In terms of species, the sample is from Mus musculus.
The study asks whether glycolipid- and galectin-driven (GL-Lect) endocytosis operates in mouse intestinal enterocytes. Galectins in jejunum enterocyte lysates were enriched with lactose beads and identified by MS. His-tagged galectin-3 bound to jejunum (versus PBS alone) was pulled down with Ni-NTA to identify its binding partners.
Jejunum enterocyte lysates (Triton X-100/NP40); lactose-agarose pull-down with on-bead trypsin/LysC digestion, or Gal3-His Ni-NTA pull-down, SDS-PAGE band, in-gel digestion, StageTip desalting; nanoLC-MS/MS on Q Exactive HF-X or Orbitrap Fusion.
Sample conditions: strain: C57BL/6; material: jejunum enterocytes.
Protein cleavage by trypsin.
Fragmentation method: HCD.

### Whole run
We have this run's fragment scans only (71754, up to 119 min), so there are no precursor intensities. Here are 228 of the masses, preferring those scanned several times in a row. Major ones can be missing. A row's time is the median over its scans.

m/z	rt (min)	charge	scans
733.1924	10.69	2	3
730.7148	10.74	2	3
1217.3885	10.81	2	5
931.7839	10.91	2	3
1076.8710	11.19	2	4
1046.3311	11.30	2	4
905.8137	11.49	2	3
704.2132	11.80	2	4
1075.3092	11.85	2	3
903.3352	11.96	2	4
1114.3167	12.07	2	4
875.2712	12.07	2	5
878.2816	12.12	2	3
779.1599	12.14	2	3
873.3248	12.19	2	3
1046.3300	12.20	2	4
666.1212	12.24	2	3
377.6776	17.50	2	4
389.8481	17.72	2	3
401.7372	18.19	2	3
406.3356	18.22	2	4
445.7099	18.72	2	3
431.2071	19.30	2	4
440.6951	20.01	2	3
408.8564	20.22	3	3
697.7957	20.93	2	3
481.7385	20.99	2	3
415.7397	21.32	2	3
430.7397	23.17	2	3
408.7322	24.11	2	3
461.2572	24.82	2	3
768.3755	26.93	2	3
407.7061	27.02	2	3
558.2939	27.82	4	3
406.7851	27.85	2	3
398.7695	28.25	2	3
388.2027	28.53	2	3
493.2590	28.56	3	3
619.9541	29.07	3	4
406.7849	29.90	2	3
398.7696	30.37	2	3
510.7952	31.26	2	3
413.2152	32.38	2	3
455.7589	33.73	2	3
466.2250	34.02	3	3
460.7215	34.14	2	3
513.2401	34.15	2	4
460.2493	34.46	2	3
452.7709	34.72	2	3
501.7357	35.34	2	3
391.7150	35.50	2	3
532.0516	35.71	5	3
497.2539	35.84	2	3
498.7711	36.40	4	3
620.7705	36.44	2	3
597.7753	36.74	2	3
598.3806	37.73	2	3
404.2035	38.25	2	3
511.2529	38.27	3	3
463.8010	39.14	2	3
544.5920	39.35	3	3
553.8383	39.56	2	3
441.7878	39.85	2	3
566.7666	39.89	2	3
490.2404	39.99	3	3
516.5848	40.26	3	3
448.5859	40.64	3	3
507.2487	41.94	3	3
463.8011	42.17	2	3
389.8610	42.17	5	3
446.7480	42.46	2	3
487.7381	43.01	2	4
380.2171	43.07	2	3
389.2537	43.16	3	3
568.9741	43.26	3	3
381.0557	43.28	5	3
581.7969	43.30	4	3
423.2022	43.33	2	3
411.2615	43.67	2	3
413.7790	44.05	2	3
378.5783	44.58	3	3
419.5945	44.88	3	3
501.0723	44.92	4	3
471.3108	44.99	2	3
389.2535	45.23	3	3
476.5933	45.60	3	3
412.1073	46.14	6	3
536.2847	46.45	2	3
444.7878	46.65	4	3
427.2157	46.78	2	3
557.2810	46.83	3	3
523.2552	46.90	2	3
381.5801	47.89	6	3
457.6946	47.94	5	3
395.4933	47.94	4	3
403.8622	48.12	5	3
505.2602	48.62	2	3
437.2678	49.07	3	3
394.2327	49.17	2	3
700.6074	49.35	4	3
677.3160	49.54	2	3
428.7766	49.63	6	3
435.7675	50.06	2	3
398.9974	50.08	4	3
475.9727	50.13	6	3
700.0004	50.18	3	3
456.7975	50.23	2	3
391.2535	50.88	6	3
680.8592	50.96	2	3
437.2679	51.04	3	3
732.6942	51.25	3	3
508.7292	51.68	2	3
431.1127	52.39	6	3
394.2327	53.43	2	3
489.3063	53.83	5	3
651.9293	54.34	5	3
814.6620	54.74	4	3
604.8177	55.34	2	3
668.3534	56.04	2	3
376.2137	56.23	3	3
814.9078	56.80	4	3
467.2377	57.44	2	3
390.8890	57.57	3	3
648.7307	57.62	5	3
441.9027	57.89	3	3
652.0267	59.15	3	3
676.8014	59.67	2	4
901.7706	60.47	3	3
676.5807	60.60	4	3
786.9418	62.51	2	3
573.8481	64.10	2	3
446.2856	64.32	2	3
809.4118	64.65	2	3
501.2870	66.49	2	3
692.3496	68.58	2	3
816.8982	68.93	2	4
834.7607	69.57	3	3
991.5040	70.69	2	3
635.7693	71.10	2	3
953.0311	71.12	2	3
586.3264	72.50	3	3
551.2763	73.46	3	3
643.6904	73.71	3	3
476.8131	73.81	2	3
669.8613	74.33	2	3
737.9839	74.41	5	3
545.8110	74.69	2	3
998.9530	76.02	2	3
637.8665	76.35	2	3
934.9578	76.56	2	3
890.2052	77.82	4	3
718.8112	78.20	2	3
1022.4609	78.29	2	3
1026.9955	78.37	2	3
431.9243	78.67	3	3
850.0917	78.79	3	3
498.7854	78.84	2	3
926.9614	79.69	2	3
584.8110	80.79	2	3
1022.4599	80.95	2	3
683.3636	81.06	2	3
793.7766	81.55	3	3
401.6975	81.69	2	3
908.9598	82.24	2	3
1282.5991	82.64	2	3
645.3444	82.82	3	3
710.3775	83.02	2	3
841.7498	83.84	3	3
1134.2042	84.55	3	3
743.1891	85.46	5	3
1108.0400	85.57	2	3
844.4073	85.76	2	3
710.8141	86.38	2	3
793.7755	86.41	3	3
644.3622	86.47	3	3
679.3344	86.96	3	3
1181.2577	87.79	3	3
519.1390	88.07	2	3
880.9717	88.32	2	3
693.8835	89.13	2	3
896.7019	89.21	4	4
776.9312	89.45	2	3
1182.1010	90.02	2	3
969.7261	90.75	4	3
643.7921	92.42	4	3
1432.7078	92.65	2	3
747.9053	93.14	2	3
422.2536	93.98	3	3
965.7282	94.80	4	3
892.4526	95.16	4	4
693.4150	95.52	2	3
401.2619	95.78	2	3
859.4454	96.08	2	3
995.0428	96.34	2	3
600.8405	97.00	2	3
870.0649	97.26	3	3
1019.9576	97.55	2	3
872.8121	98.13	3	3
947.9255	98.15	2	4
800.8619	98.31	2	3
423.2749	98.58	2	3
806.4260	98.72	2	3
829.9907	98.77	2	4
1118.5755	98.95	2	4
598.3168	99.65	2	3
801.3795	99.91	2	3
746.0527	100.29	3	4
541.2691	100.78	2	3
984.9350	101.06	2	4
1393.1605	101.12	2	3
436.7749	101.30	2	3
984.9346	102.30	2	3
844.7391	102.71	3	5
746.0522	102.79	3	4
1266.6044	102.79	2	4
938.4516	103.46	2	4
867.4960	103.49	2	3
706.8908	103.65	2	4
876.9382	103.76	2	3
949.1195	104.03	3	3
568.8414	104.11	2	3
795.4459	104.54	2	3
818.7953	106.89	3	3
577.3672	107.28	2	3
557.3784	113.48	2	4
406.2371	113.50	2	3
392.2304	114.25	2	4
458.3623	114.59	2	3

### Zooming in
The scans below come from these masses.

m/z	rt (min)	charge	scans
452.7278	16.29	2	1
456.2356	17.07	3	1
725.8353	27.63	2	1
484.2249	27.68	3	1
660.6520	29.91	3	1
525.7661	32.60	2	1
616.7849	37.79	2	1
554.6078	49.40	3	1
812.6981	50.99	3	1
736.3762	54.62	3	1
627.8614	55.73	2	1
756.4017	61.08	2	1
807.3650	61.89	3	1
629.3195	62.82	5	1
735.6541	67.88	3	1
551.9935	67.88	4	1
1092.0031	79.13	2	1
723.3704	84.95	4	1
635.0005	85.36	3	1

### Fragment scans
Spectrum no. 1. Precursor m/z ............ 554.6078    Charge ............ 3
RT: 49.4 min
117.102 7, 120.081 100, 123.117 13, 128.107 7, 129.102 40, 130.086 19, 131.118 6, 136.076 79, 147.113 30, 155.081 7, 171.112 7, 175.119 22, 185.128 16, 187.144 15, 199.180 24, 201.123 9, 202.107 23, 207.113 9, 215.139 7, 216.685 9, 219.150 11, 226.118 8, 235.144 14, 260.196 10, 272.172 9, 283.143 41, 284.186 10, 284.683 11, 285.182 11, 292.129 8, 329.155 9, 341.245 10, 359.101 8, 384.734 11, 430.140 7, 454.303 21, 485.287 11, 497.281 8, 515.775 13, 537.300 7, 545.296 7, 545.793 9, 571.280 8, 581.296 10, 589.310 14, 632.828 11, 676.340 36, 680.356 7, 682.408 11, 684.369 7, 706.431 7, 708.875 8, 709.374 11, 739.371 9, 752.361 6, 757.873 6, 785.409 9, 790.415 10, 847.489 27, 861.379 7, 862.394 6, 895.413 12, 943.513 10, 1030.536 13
Peak labels: 175.119 (y1+), 272.172 (y2+), 497.281 (y4+), 943.513 (y9+), 1030.536 (y10+), 515.775 (y10++), 589.310 (y11++), 632.828 (y12++), 676.340 (y13++), 757.873 (y14++), 283.143 (a2+), 292.129 (int(FSG)), 120.081 (imm F), 136.076 (imm Y)
Likeliest peptide: FYSSFSGGFKGPQPR 99%

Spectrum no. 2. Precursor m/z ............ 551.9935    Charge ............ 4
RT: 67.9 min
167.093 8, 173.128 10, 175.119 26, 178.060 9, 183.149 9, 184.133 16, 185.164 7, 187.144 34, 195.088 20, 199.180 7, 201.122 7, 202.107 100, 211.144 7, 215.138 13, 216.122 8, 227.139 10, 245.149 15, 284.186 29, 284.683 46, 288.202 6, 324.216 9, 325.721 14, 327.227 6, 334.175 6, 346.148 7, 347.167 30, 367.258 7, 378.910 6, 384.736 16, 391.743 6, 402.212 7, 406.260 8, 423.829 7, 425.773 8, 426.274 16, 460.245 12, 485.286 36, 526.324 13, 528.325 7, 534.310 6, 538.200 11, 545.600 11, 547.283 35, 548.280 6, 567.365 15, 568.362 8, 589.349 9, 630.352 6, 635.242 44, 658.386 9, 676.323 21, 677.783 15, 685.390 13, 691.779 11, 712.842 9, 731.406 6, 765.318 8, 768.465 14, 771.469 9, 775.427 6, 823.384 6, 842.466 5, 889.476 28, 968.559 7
Peak labels: 175.119 (y1+), 347.167 (y3+), 460.245 (y4+), 547.283 (y5+), 676.323 (y6+), 823.384 (y7+), 195.088 (b2+), 635.242 (b12++), 691.779 (b13++), 765.318 (b14++), 677.783 (y12-H2O++), 167.093 (a2+)
Likeliest peptide: GHPDLQGQPADDIFESIGDR plus a calcium ion in place of two protons (+37.947 Da), site not determined 40%

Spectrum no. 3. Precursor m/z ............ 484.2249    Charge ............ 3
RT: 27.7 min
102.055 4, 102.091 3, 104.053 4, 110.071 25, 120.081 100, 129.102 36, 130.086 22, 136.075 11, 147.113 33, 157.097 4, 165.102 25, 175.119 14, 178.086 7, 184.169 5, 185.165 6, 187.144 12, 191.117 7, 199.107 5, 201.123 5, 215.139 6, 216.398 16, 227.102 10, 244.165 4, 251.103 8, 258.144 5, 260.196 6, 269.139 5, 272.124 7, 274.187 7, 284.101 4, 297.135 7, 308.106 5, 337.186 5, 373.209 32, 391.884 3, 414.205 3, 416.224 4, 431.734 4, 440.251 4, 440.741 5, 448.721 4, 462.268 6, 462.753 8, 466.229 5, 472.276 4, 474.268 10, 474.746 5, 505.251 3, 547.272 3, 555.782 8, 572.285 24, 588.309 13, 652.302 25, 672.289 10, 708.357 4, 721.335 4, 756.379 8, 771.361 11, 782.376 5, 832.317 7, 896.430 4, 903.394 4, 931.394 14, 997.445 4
Peak labels: 147.113 (y1+), 373.209 (y3+), 472.276 (y4+), 572.285 (y10++), 652.302 (y11++), 308.106 (b2+), 129.102 (y1-H2O+), 130.086 (y1-NH3+), 258.144 (y2-H2O+), 102.055 (imm E), 120.081 (imm F)
Likeliest peptide: FC[Carbamidomethyl]SDRPSEVPEK 90%

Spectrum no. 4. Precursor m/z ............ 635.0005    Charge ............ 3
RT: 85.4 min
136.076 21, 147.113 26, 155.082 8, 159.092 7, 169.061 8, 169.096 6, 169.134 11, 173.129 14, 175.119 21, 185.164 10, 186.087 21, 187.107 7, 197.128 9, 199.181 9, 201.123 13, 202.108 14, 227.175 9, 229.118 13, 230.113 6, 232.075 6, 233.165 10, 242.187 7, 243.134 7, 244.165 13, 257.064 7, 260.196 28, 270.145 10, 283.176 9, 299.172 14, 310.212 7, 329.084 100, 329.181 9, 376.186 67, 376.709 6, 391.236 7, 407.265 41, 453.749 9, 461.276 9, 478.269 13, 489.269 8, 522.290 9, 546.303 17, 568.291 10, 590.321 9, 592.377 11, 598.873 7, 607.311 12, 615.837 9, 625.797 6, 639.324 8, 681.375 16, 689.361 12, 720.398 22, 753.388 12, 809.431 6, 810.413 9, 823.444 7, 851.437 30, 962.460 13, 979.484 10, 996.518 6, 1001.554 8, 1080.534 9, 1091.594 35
Peak labels: 147.113 (y1+), 260.196 (y2+), 391.236 (y3+), 478.269 (y4+), 607.311 (y5+), 720.398 (y6+), 851.437 (y7+), 979.484 (y8+), 1080.534 (y9+), 155.082 (b2+), 283.176 (b3+), 592.377 (b6+), 376.709 (b7++), 823.444 (b8+), 242.187 (y2-H2O+), 962.460 (y8-NH3+), 453.749 (b9-H2O++), 310.212 (int(PVI))
Likeliest peptide: [Delta:H(2)C(2)]-AGKPVIC[Carbamidomethyl]ATQMLESMIK 85%

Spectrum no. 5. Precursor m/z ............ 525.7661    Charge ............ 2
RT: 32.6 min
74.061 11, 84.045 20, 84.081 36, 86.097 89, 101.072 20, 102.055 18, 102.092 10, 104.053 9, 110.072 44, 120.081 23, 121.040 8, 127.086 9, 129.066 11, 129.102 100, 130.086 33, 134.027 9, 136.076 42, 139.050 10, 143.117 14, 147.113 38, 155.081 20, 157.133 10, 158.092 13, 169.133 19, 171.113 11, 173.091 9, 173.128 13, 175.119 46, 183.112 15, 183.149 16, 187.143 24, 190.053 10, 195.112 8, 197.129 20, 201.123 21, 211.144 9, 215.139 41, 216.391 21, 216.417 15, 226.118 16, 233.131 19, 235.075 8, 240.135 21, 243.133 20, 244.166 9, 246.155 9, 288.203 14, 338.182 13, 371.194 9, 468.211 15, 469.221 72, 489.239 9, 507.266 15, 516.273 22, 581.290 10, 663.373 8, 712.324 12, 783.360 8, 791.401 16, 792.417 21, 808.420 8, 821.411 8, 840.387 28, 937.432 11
Peak labels: 175.119 (y1+), 338.182 (y2+), 712.324 (y6+), 783.360 (y7+), 840.387 (y8+), 937.432 (y9+), 469.221 (y9++), 211.144 (b2+), 158.092 (y1-NH3+), 183.149 (a2+), 226.118 (int(PGA)), 84.045 (imm E-H2O), 86.097 (imm L/I), 102.055 (imm E), 136.076 (imm Y)
Likeliest peptide: LPGASSAEYR 99%

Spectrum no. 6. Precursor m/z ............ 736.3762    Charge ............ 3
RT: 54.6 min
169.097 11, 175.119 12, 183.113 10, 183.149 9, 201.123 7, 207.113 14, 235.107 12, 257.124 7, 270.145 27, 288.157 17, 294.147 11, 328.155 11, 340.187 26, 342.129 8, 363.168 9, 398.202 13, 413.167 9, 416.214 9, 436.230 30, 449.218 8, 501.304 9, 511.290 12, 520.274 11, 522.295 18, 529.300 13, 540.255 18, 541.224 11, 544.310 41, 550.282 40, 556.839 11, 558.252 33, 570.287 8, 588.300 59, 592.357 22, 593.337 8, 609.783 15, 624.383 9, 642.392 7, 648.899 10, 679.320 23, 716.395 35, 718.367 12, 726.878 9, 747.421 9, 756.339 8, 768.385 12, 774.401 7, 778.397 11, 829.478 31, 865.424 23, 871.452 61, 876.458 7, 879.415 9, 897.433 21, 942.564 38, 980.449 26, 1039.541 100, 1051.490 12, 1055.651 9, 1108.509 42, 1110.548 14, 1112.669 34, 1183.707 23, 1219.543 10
Peak labels: 544.310 (y5+), 774.401 (y7+), 871.452 (y8+), 436.230 (y8++), 1039.541 (y10+), 520.274 (y10++), 558.252 (b5+), 768.385 (b7+), 897.433 (b8+), 342.129 (b3-NH3+), 413.167 (b4-NH3+), 541.224 (b5-NH3+), 879.415 (b8-H2O+), 270.145 (int(TAP)), 340.187 (int(PLE)), 398.202 (int(PQAT))
Likeliest peptide: QTEAQPLEVTAPAPTEPQATK 90%
Apparently also in the isolation window: YAQGADSVEPMFR/2 at m/z 735.84, with 175.119 (y1+), 235.107 (b2+), 363.168 (b3+), 550.282 (y4+), 679.320 (y5+), 778.397 (y6+), 865.424 (y7+), 980.449 (y8+), 1051.490 (y9+), 1108.509 (y10+)

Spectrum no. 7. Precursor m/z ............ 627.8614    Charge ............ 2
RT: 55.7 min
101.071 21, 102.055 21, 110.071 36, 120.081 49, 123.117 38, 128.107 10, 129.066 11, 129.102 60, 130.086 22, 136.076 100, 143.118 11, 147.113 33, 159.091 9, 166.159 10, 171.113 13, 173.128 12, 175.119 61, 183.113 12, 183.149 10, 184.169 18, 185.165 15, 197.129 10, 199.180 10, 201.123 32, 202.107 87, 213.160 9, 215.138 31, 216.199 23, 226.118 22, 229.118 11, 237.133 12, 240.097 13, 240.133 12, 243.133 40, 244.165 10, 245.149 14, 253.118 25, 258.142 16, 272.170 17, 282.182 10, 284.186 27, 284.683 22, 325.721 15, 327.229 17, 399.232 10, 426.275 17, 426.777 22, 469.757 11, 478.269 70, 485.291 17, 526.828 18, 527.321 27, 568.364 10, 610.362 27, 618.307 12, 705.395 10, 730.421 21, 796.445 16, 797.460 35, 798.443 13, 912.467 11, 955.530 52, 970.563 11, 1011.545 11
Peak labels: 175.119 (y1+), 730.421 (y6+), 955.530 (y8+), 478.269 (y8++), 201.123 (b2+), 469.757 (y8-NH3++), 183.113 (b2-H2O+), 282.182 (b3-H2O+), 173.128 (a2+), 101.071 (imm Q)
Likeliest peptide: ISVPQLQNTVR 90%

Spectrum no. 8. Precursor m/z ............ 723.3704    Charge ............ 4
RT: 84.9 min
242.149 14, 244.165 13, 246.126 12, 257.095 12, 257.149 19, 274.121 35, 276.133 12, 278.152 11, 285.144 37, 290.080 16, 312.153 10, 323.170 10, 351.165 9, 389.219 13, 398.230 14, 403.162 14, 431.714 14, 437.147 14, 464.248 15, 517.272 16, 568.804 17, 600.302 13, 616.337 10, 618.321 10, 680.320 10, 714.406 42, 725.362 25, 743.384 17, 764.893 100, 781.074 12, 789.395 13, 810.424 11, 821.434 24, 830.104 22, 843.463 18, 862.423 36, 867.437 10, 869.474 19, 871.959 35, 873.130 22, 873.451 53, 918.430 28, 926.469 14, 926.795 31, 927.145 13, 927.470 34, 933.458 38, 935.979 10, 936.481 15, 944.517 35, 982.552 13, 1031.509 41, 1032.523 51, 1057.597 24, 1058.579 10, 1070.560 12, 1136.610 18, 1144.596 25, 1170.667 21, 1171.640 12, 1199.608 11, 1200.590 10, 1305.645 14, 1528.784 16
Peak labels: 278.152 (y2+), 725.362 (y7+), 862.423 (y8+), 431.714 (y8++), 933.458 (y9+), 1032.523 (y10+), 1305.645 (y13+), 743.384 (y22+++), 781.074 (y23+++), 830.104 (y24+++), 926.469 (y26+++), 274.121 (b2+), 403.162 (b3+), 246.126 (a2+), 437.147 (int(C[Carbamidomethyl]EF))
Likeliest peptide: IC[Carbamidomethyl]EFLGRPLGEEALSSVVAHSAFAAMK 90%
Apparently also in the isolation window: QFLLTNLVEVGGR/2 at m/z 723.41, with 276.133 (b2+), 389.219 (b3+), 517.272 (y5+), 616.337 (y6+), 843.463 (y8+), 944.517 (y9+), 1057.597 (y10+), 1058.579 (b9+)

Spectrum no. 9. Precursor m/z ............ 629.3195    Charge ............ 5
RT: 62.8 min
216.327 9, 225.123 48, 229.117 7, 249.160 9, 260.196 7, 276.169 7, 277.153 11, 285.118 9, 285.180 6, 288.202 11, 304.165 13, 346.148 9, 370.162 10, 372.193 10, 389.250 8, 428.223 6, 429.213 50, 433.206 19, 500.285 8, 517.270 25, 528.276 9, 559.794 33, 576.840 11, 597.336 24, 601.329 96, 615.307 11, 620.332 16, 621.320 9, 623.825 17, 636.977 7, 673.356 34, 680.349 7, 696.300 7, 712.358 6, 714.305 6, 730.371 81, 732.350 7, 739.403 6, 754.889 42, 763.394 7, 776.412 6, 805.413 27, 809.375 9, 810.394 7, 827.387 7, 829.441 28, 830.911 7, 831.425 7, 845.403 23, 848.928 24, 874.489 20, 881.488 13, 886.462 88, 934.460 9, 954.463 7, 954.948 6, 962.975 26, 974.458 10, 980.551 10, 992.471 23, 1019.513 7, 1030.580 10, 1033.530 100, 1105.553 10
Peak labels: 559.794 (y9++), 623.825 (y10++), 673.356 (y11++), 754.889 (y12++), 805.413 (y13++), 848.928 (y14++), 934.460 (y16++), 962.975 (y17++), 1019.513 (y18++), 845.403 (b8+), 992.471 (b9+), 1105.553 (b10+), 615.307 (y10-NH3++), 954.463 (y17-NH3++), 714.305 (b7-H2O+), 827.387 (b8-H2O+), 974.458 (b9-H2O+)
Likeliest peptide: EPYSGPTLFLLGGNSTYVQPSHHSEIRR 90%

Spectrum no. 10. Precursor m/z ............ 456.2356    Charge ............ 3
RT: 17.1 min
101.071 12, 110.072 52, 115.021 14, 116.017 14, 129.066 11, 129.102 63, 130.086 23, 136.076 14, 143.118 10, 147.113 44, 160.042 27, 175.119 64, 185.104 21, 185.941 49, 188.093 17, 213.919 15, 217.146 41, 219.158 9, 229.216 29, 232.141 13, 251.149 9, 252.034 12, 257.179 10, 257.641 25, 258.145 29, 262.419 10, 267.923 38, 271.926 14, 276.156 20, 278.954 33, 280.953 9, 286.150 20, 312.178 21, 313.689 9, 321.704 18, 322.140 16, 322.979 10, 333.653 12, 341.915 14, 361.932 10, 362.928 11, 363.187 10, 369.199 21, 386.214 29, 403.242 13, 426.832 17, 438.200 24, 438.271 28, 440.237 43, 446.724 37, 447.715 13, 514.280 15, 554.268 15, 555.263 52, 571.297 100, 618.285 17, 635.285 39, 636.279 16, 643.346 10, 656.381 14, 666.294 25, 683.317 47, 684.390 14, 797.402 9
Peak labels: 175.119 (y1+), 232.141 (y2+), 369.199 (y3+), 185.104 (y3++), 440.237 (y4+), 555.263 (y5+), 683.317 (y6+), 386.214 (b4+), 514.280 (b5+), 257.641 (b5++), 571.297 (b6+), 286.150 (b6++), 684.390 (b7+), 666.294 (y6-NH3+), 333.653 (y6-NH3++), 554.268 (b6-NH3+), 656.381 (a7+), 101.071 (imm Q), 110.072 (imm H)
Likeliest peptide: RGTAQGLQDAHGR 99%

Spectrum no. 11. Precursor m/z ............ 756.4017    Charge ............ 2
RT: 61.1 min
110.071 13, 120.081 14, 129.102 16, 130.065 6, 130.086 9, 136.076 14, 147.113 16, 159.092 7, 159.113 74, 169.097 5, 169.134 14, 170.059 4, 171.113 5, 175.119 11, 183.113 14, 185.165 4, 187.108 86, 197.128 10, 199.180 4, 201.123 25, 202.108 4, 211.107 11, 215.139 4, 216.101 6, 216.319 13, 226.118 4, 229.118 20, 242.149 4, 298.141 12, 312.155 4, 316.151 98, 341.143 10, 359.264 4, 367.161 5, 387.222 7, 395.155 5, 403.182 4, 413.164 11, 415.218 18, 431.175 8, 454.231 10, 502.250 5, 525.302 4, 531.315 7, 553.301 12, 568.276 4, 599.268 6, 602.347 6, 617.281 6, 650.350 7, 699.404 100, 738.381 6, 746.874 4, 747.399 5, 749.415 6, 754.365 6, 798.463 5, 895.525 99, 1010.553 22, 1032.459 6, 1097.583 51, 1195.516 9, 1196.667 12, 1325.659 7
Peak labels: 147.113 (y1+), 359.264 (y3+), 531.315 (y5+), 602.347 (y6+), 699.404 (y7+), 895.525 (y9+), 1010.553 (y10+), 1097.583 (y11+), 187.108 (b2+), 316.151 (b3+), 415.218 (b4+), 502.250 (b5+), 617.281 (b6+), 129.102 (y1-H2O+), 130.086 (y1-NH3+), 169.097 (b2-H2O+), 298.141 (b3-H2O+), 599.268 (b6-H2O+), 159.113 (a2+), 387.222 (a4+), 747.399 (parent-H2O++), 169.134 (int(PV-CO)), 197.128 (int(PV)), 201.123 (int(VE-CO)), 211.107 (int(VE-H2O)), 226.118 (int(PAG)), 229.118 (int(VE)), 312.155 (int(DPV)), 341.143 (int(PAGD)), 431.175 (int(EVSD)), 454.231 (int(PAGDL)), 553.301 (int(PAGDLV))
Likeliest peptide: SVEVSDPVPAGDLVK 99%

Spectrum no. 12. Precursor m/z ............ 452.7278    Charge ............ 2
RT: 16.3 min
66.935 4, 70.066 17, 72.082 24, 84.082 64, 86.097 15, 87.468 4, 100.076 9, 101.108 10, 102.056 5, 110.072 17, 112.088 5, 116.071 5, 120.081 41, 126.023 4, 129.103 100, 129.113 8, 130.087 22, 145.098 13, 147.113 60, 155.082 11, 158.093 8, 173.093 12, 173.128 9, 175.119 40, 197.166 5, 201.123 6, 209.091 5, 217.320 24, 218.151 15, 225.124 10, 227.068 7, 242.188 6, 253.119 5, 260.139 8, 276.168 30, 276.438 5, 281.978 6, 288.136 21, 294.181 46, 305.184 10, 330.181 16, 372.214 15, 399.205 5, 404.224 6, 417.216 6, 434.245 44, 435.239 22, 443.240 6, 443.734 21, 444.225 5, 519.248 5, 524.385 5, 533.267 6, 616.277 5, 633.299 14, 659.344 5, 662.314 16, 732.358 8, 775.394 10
Peak labels: 175.119 (y1+), 276.168 (y2+), 519.248 (y4+), 633.299 (y5+), 732.358 (y6+), 417.216 (y7++), 173.093 (b2+), 158.093 (y1-NH3+), 616.277 (y5-NH3+), 155.082 (b2-H2O+), 145.098 (a2+), 72.082 (imm V), 112.088 (imm R-NH3), 129.113 (imm R)
Likeliest peptide: ATVNQDTR 90%

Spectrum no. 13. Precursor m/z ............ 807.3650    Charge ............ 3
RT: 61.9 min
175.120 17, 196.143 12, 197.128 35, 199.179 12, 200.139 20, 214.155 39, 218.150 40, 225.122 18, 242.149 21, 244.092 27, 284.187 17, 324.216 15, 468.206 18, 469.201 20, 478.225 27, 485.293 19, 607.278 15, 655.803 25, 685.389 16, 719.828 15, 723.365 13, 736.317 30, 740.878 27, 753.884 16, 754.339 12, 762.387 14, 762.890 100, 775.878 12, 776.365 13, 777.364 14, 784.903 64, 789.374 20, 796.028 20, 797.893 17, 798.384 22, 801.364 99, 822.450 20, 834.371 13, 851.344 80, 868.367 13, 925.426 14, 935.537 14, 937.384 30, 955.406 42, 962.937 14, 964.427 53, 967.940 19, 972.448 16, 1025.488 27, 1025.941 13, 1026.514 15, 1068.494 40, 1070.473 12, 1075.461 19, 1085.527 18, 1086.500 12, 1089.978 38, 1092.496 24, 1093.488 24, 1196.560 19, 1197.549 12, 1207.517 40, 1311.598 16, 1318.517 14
Peak labels: 218.150 (y2+), 478.225 (y4+), 607.278 (y5+), 736.317 (y6+), 851.344 (y7+), 964.427 (y8+), 1092.496 (y9+), 1207.517 (y10+), 967.940 (y16++), 1089.978 (y18++), 242.149 (b2+), 972.448 (b8+), 1085.527 (b9+), 200.139 (y2-H2O+), 1075.461 (y9-NH3+), 225.122 (b2-NH3+), 468.206 (b4-H2O+), 469.201 (b4-NH3+), 754.339 (b6-NH3+), 868.367 (b7-NH3+), 955.406 (b8-NH3+), 1068.494 (b9-NH3+), 1196.560 (b10-NH3+), 1311.598 (b11-NH3+), 655.803 (b11-H2O++), 719.828 (b12-H2O++), 776.365 (b13-H2O++), 834.371 (b14-NH3++), 962.937 (b16-H2O++), 214.155 (a2+), 801.364 (parent-H2O+++), 244.092 (int(QD))
Likeliest peptide: QLEDERNSLQDQLDEEMEAK 99%

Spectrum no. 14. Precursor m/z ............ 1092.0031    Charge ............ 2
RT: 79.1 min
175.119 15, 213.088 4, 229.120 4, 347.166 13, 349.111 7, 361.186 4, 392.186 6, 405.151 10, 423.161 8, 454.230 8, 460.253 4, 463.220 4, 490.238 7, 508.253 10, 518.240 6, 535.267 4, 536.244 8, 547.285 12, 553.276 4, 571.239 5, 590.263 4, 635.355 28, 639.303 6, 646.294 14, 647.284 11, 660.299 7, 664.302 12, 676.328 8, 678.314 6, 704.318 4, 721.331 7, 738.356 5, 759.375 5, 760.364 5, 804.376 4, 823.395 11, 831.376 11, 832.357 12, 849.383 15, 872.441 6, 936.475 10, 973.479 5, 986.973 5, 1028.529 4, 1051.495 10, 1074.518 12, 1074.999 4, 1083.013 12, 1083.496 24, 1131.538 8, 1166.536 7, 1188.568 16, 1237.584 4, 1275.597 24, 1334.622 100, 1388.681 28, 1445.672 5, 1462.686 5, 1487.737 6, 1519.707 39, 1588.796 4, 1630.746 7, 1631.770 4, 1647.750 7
Peak labels: 175.119 (y1+), 347.166 (y3+), 460.253 (y4+), 547.285 (y5+), 676.328 (y6+), 823.395 (y7+), 936.475 (y8+), 1051.495 (y9+), 1166.536 (y10+), 1237.584 (y11+), 1334.622 (y12+), 1462.686 (y13+), 1519.707 (y14+), 760.364 (y14++), 1647.750 (y15+), 986.973 (y18++), 423.161 (b4+), 536.244 (b5+), 664.302 (b6+), 721.331 (b7+), 849.383 (b8+), 1445.672 (y13-NH3+), 1630.746 (y15-NH3+), 405.151 (b4-H2O+), 518.240 (b5-H2O+), 646.294 (b6-H2O+), 647.284 (b6-NH3+), 831.376 (b8-H2O+), 832.357 (b8-NH3+), 508.253 (a5+), 1083.013 (parent-H2O++), 1083.496 (parent-NH3++), 213.088 (int(PD)), 229.120 (int(DL)), 454.230 (int(PDLQ))
Likeliest peptide: GH[Oxidation]PDLQGQPADDIFESIGDR 70%

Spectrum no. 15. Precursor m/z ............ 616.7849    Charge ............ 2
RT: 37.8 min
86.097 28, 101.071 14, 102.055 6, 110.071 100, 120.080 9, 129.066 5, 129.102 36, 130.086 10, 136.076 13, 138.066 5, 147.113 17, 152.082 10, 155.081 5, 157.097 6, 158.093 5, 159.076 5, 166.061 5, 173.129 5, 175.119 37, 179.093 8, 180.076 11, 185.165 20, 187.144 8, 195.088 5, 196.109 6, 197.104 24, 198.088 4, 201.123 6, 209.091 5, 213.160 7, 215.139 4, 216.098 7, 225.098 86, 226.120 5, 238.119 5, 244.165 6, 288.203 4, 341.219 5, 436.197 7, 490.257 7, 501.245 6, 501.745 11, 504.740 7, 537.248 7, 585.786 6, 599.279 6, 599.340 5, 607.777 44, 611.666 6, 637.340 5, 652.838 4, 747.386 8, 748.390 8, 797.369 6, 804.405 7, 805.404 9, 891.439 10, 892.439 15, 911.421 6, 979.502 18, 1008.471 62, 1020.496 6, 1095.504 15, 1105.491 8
Peak labels: 175.119 (y1+), 288.203 (y2+), 637.340 (y4+), 797.369 (y5+), 911.421 (y6+), 1008.471 (y7+), 504.740 (y7++), 1095.504 (y8+), 225.098 (b2+), 436.197 (b4+), 158.093 (y1-NH3+), 197.104 (a2+), 607.777 (parent-H2O++), 86.097 (imm L/I), 110.071 (imm H), 136.076 (imm Y)
Likeliest peptide: HSPNC[Carbamidomethyl]WYLR 99%
Apparently also in the isolation window: LVQSGPLTTC[Carbamidomethyl]R/2 at m/z 616.33, with 213.160 (b2+), 341.219 (b3+), 537.248 (y4+), 747.386 (y6+), 804.405 (y7+), 891.439 (y8+)

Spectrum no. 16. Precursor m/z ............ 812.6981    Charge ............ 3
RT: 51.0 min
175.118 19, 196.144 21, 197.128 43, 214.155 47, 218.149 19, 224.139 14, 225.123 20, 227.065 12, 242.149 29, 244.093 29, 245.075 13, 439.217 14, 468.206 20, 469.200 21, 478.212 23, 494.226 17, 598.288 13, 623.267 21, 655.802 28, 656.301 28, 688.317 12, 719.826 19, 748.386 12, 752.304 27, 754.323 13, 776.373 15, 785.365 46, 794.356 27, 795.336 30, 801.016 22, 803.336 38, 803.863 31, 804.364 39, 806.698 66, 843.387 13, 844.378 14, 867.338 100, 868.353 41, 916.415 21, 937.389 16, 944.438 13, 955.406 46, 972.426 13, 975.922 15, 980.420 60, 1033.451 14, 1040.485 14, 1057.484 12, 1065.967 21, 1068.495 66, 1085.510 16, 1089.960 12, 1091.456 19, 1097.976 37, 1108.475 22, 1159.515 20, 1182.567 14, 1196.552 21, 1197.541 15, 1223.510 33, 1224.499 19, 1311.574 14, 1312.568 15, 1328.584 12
Relative to scan 13, the neutral mass is about 16.00 Da heavier. Shared peaks include that scan's b2+, b9+ and y2+. Shifted by that mass: scan 13's y4+ to 494.226, y5+ to 623.267, y6+ to 752.304, y7+ to 867.338, y8+ to 980.420.
Peak labels: 218.149 (y2+), 494.226 (y4+), 623.267 (y5+), 752.304 (y6+), 867.338 (y7+), 980.420 (y8+), 1108.475 (y9+), 1223.510 (y10+), 975.922 (y16++), 1033.451 (y17++), 1097.976 (y18++), 242.149 (b2+), 972.426 (b8+), 1085.510 (b9+), 1328.584 (b11+), 785.365 (b13++), 803.336 (y7-CH4SO+), 916.415 (y8-CH4SO+), 1091.456 (y9-NH3+), 1065.967 (y18-CH4SO++), 224.139 (b2-H2O+), 225.123 (b2-NH3+), 468.206 (b4-H2O+), 469.200 (b4-NH3+), 754.323 (b6-NH3+), 955.406 (b8-NH3+), 478.212 (b8-NH3++), 1068.495 (b9-NH3+), 1196.552 (b10-NH3+), 598.288 (b10-H2O++), 1311.574 (b11-NH3+), 655.802 (b11-H2O++), 656.301 (b11-NH3++), 719.826 (b12-H2O++), 776.373 (b13-H2O++), 214.155 (a2+), 944.438 (a8+), 806.698 (parent-H2O+++), 227.065 (int(ED-H2O)), 244.093 (int(QD)), 245.075 (int(ED)), 1312.568 (b11-NH3+ isotope)
Likeliest peptide: QLEDERNSLQDQLDEEM[Oxidation]EAK 99%

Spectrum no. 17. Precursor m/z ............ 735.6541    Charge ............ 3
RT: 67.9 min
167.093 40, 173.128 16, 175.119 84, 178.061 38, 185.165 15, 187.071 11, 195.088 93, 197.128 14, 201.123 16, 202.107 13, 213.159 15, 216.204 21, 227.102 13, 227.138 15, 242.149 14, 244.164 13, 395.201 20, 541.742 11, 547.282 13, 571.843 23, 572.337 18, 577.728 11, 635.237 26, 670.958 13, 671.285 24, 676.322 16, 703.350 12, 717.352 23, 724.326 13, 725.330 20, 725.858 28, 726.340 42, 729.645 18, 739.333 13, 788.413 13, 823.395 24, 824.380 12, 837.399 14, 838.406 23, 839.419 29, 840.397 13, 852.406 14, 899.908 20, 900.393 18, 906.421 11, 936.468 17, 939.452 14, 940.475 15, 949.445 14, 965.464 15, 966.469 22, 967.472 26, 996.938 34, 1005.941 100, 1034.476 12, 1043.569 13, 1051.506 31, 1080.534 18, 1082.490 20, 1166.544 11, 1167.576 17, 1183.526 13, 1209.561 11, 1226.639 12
Peak labels: 175.119 (y1+), 547.282 (y5+), 676.322 (y6+), 823.395 (y7+), 936.468 (y8+), 1051.506 (y9+), 1166.544 (y10+), 824.380 (y15++), 1005.941 (y18++), 670.958 (y18+++), 195.088 (b2+), 577.728 (b11++), 635.237 (b12++), 1034.476 (y9-NH3+), 996.938 (y18-H2O++), 167.093 (a2+), 729.645 (parent-H2O+++)
Likeliest peptide: GHPDLQGQPADDIFESIGDR with a calcium ion in place of two protons (+37.947 Da) (unlocalised) 40%

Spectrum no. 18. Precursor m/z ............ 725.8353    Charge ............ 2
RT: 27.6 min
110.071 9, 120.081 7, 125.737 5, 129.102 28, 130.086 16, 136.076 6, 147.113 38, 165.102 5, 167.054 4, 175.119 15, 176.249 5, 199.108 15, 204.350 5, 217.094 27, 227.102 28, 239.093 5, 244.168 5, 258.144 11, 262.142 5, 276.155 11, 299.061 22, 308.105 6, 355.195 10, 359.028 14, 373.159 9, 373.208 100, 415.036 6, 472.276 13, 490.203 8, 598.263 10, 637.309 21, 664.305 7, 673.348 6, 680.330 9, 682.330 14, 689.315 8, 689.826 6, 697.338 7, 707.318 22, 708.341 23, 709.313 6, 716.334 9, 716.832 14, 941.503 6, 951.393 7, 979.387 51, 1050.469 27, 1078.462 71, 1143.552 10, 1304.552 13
Same neutral mass as scan 3, in a different charge state and at about the same time. Shared peaks include scan 3's b2+, y1+, y3+ and y4+.
Peak labels: 147.113 (y1+), 276.155 (y2+), 373.208 (y3+), 472.276 (y4+), 941.503 (y8+), 1143.552 (y10+), 308.105 (b2+), 979.387 (b8+), 490.203 (b8++), 1078.462 (b9+), 1304.552 (b11+), 129.102 (y1-H2O+), 130.086 (y1-NH3+), 258.144 (y2-H2O+), 355.195 (y3-H2O+), 373.159 (b6-H2O++), 951.393 (a8+), 1050.469 (a9+), 716.832 (parent-H2O++), 199.108 (int(PE-CO)), 227.102 (int(PE)), 120.081 (imm F)
Likeliest peptide: FC[Carbamidomethyl]SDRPSEVPEK 99%

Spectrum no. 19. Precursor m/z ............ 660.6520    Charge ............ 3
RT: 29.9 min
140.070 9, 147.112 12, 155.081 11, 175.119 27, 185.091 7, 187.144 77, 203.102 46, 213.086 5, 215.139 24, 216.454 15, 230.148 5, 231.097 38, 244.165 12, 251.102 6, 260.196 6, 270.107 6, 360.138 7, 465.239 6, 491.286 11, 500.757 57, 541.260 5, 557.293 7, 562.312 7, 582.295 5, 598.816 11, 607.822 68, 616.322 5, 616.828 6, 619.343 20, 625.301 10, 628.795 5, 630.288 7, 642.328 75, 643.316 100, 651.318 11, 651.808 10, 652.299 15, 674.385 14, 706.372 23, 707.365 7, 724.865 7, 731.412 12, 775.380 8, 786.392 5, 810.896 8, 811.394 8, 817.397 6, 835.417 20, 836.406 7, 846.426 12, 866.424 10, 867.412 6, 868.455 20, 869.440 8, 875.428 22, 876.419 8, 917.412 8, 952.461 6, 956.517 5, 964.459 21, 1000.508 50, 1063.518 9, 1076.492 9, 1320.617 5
Peak labels: 147.112 (y1+), 260.196 (y2+), 491.286 (y5+), 562.312 (y6+), 619.343 (y7+), 706.372 (y8+), 835.417 (y9+), 964.459 (y10+), 1063.518 (y11+), 1320.617 (y13+), 724.865 (y14++), 775.380 (y15++), 810.896 (y16++), 875.428 (y17++), 231.097 (b2+), 360.138 (b3+), 917.412 (b8+), 817.397 (y9-H2O+), 651.808 (y13-H2O++), 652.299 (y13-NH3++), 866.424 (y17-H2O++), 213.086 (b2-H2O+), 628.795 (b11-H2O++), 203.102 (a2+), 811.394 (y16++ isotope)
Likeliest peptide: TEEATKEQVEESGAGSSLK 99%

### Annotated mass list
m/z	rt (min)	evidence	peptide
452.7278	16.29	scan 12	ATVNQDTR
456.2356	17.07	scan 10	RGTAQGLQDAHGR
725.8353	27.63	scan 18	FC[Carbamidomethyl]SDRPSEVPEK
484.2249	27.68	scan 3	FC[Carbamidomethyl]SDRPSEVPEK
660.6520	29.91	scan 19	TEEATKEQVEESGAGSSLK
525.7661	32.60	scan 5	LPGASSAEYR
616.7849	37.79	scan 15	HSPNC[Carbamidomethyl]WYLR
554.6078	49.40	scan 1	FYSSFSGGFKGPQPR
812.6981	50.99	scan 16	QLEDERNSLQDQLDEEM[Oxidation]EAK
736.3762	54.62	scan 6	QTEAQPLEVTAPAPTEPQATK
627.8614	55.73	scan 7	ISVPQLQNTVR
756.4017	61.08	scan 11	SVEVSDPVPAGDLVK
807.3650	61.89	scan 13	QLEDERNSLQDQLDEEMEAK
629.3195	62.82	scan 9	EPYSGPTLFLLGGNSTYVQPSHHSEIRR
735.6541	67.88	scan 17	GHPDLQGQPADDIFESIGDR, carrying a calcium ion in place of two protons (+37.947 Da) at an undetermined site (only a guess)
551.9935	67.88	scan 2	GHPDLQGQPADDIFESIGDR, carrying a calcium ion in place of two protons (+37.947 Da) at an undetermined site (only a guess)
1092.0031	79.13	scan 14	GH[Oxidation]PDLQGQPADDIFESIGDR (uncertain)
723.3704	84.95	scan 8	IC[Carbamidomethyl]EFLGRPLGEEALSSVVAHSAFAAMK
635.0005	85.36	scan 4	[Delta:H(2)C(2)]-AGKPVIC[Carbamidomethyl]ATQMLESMIK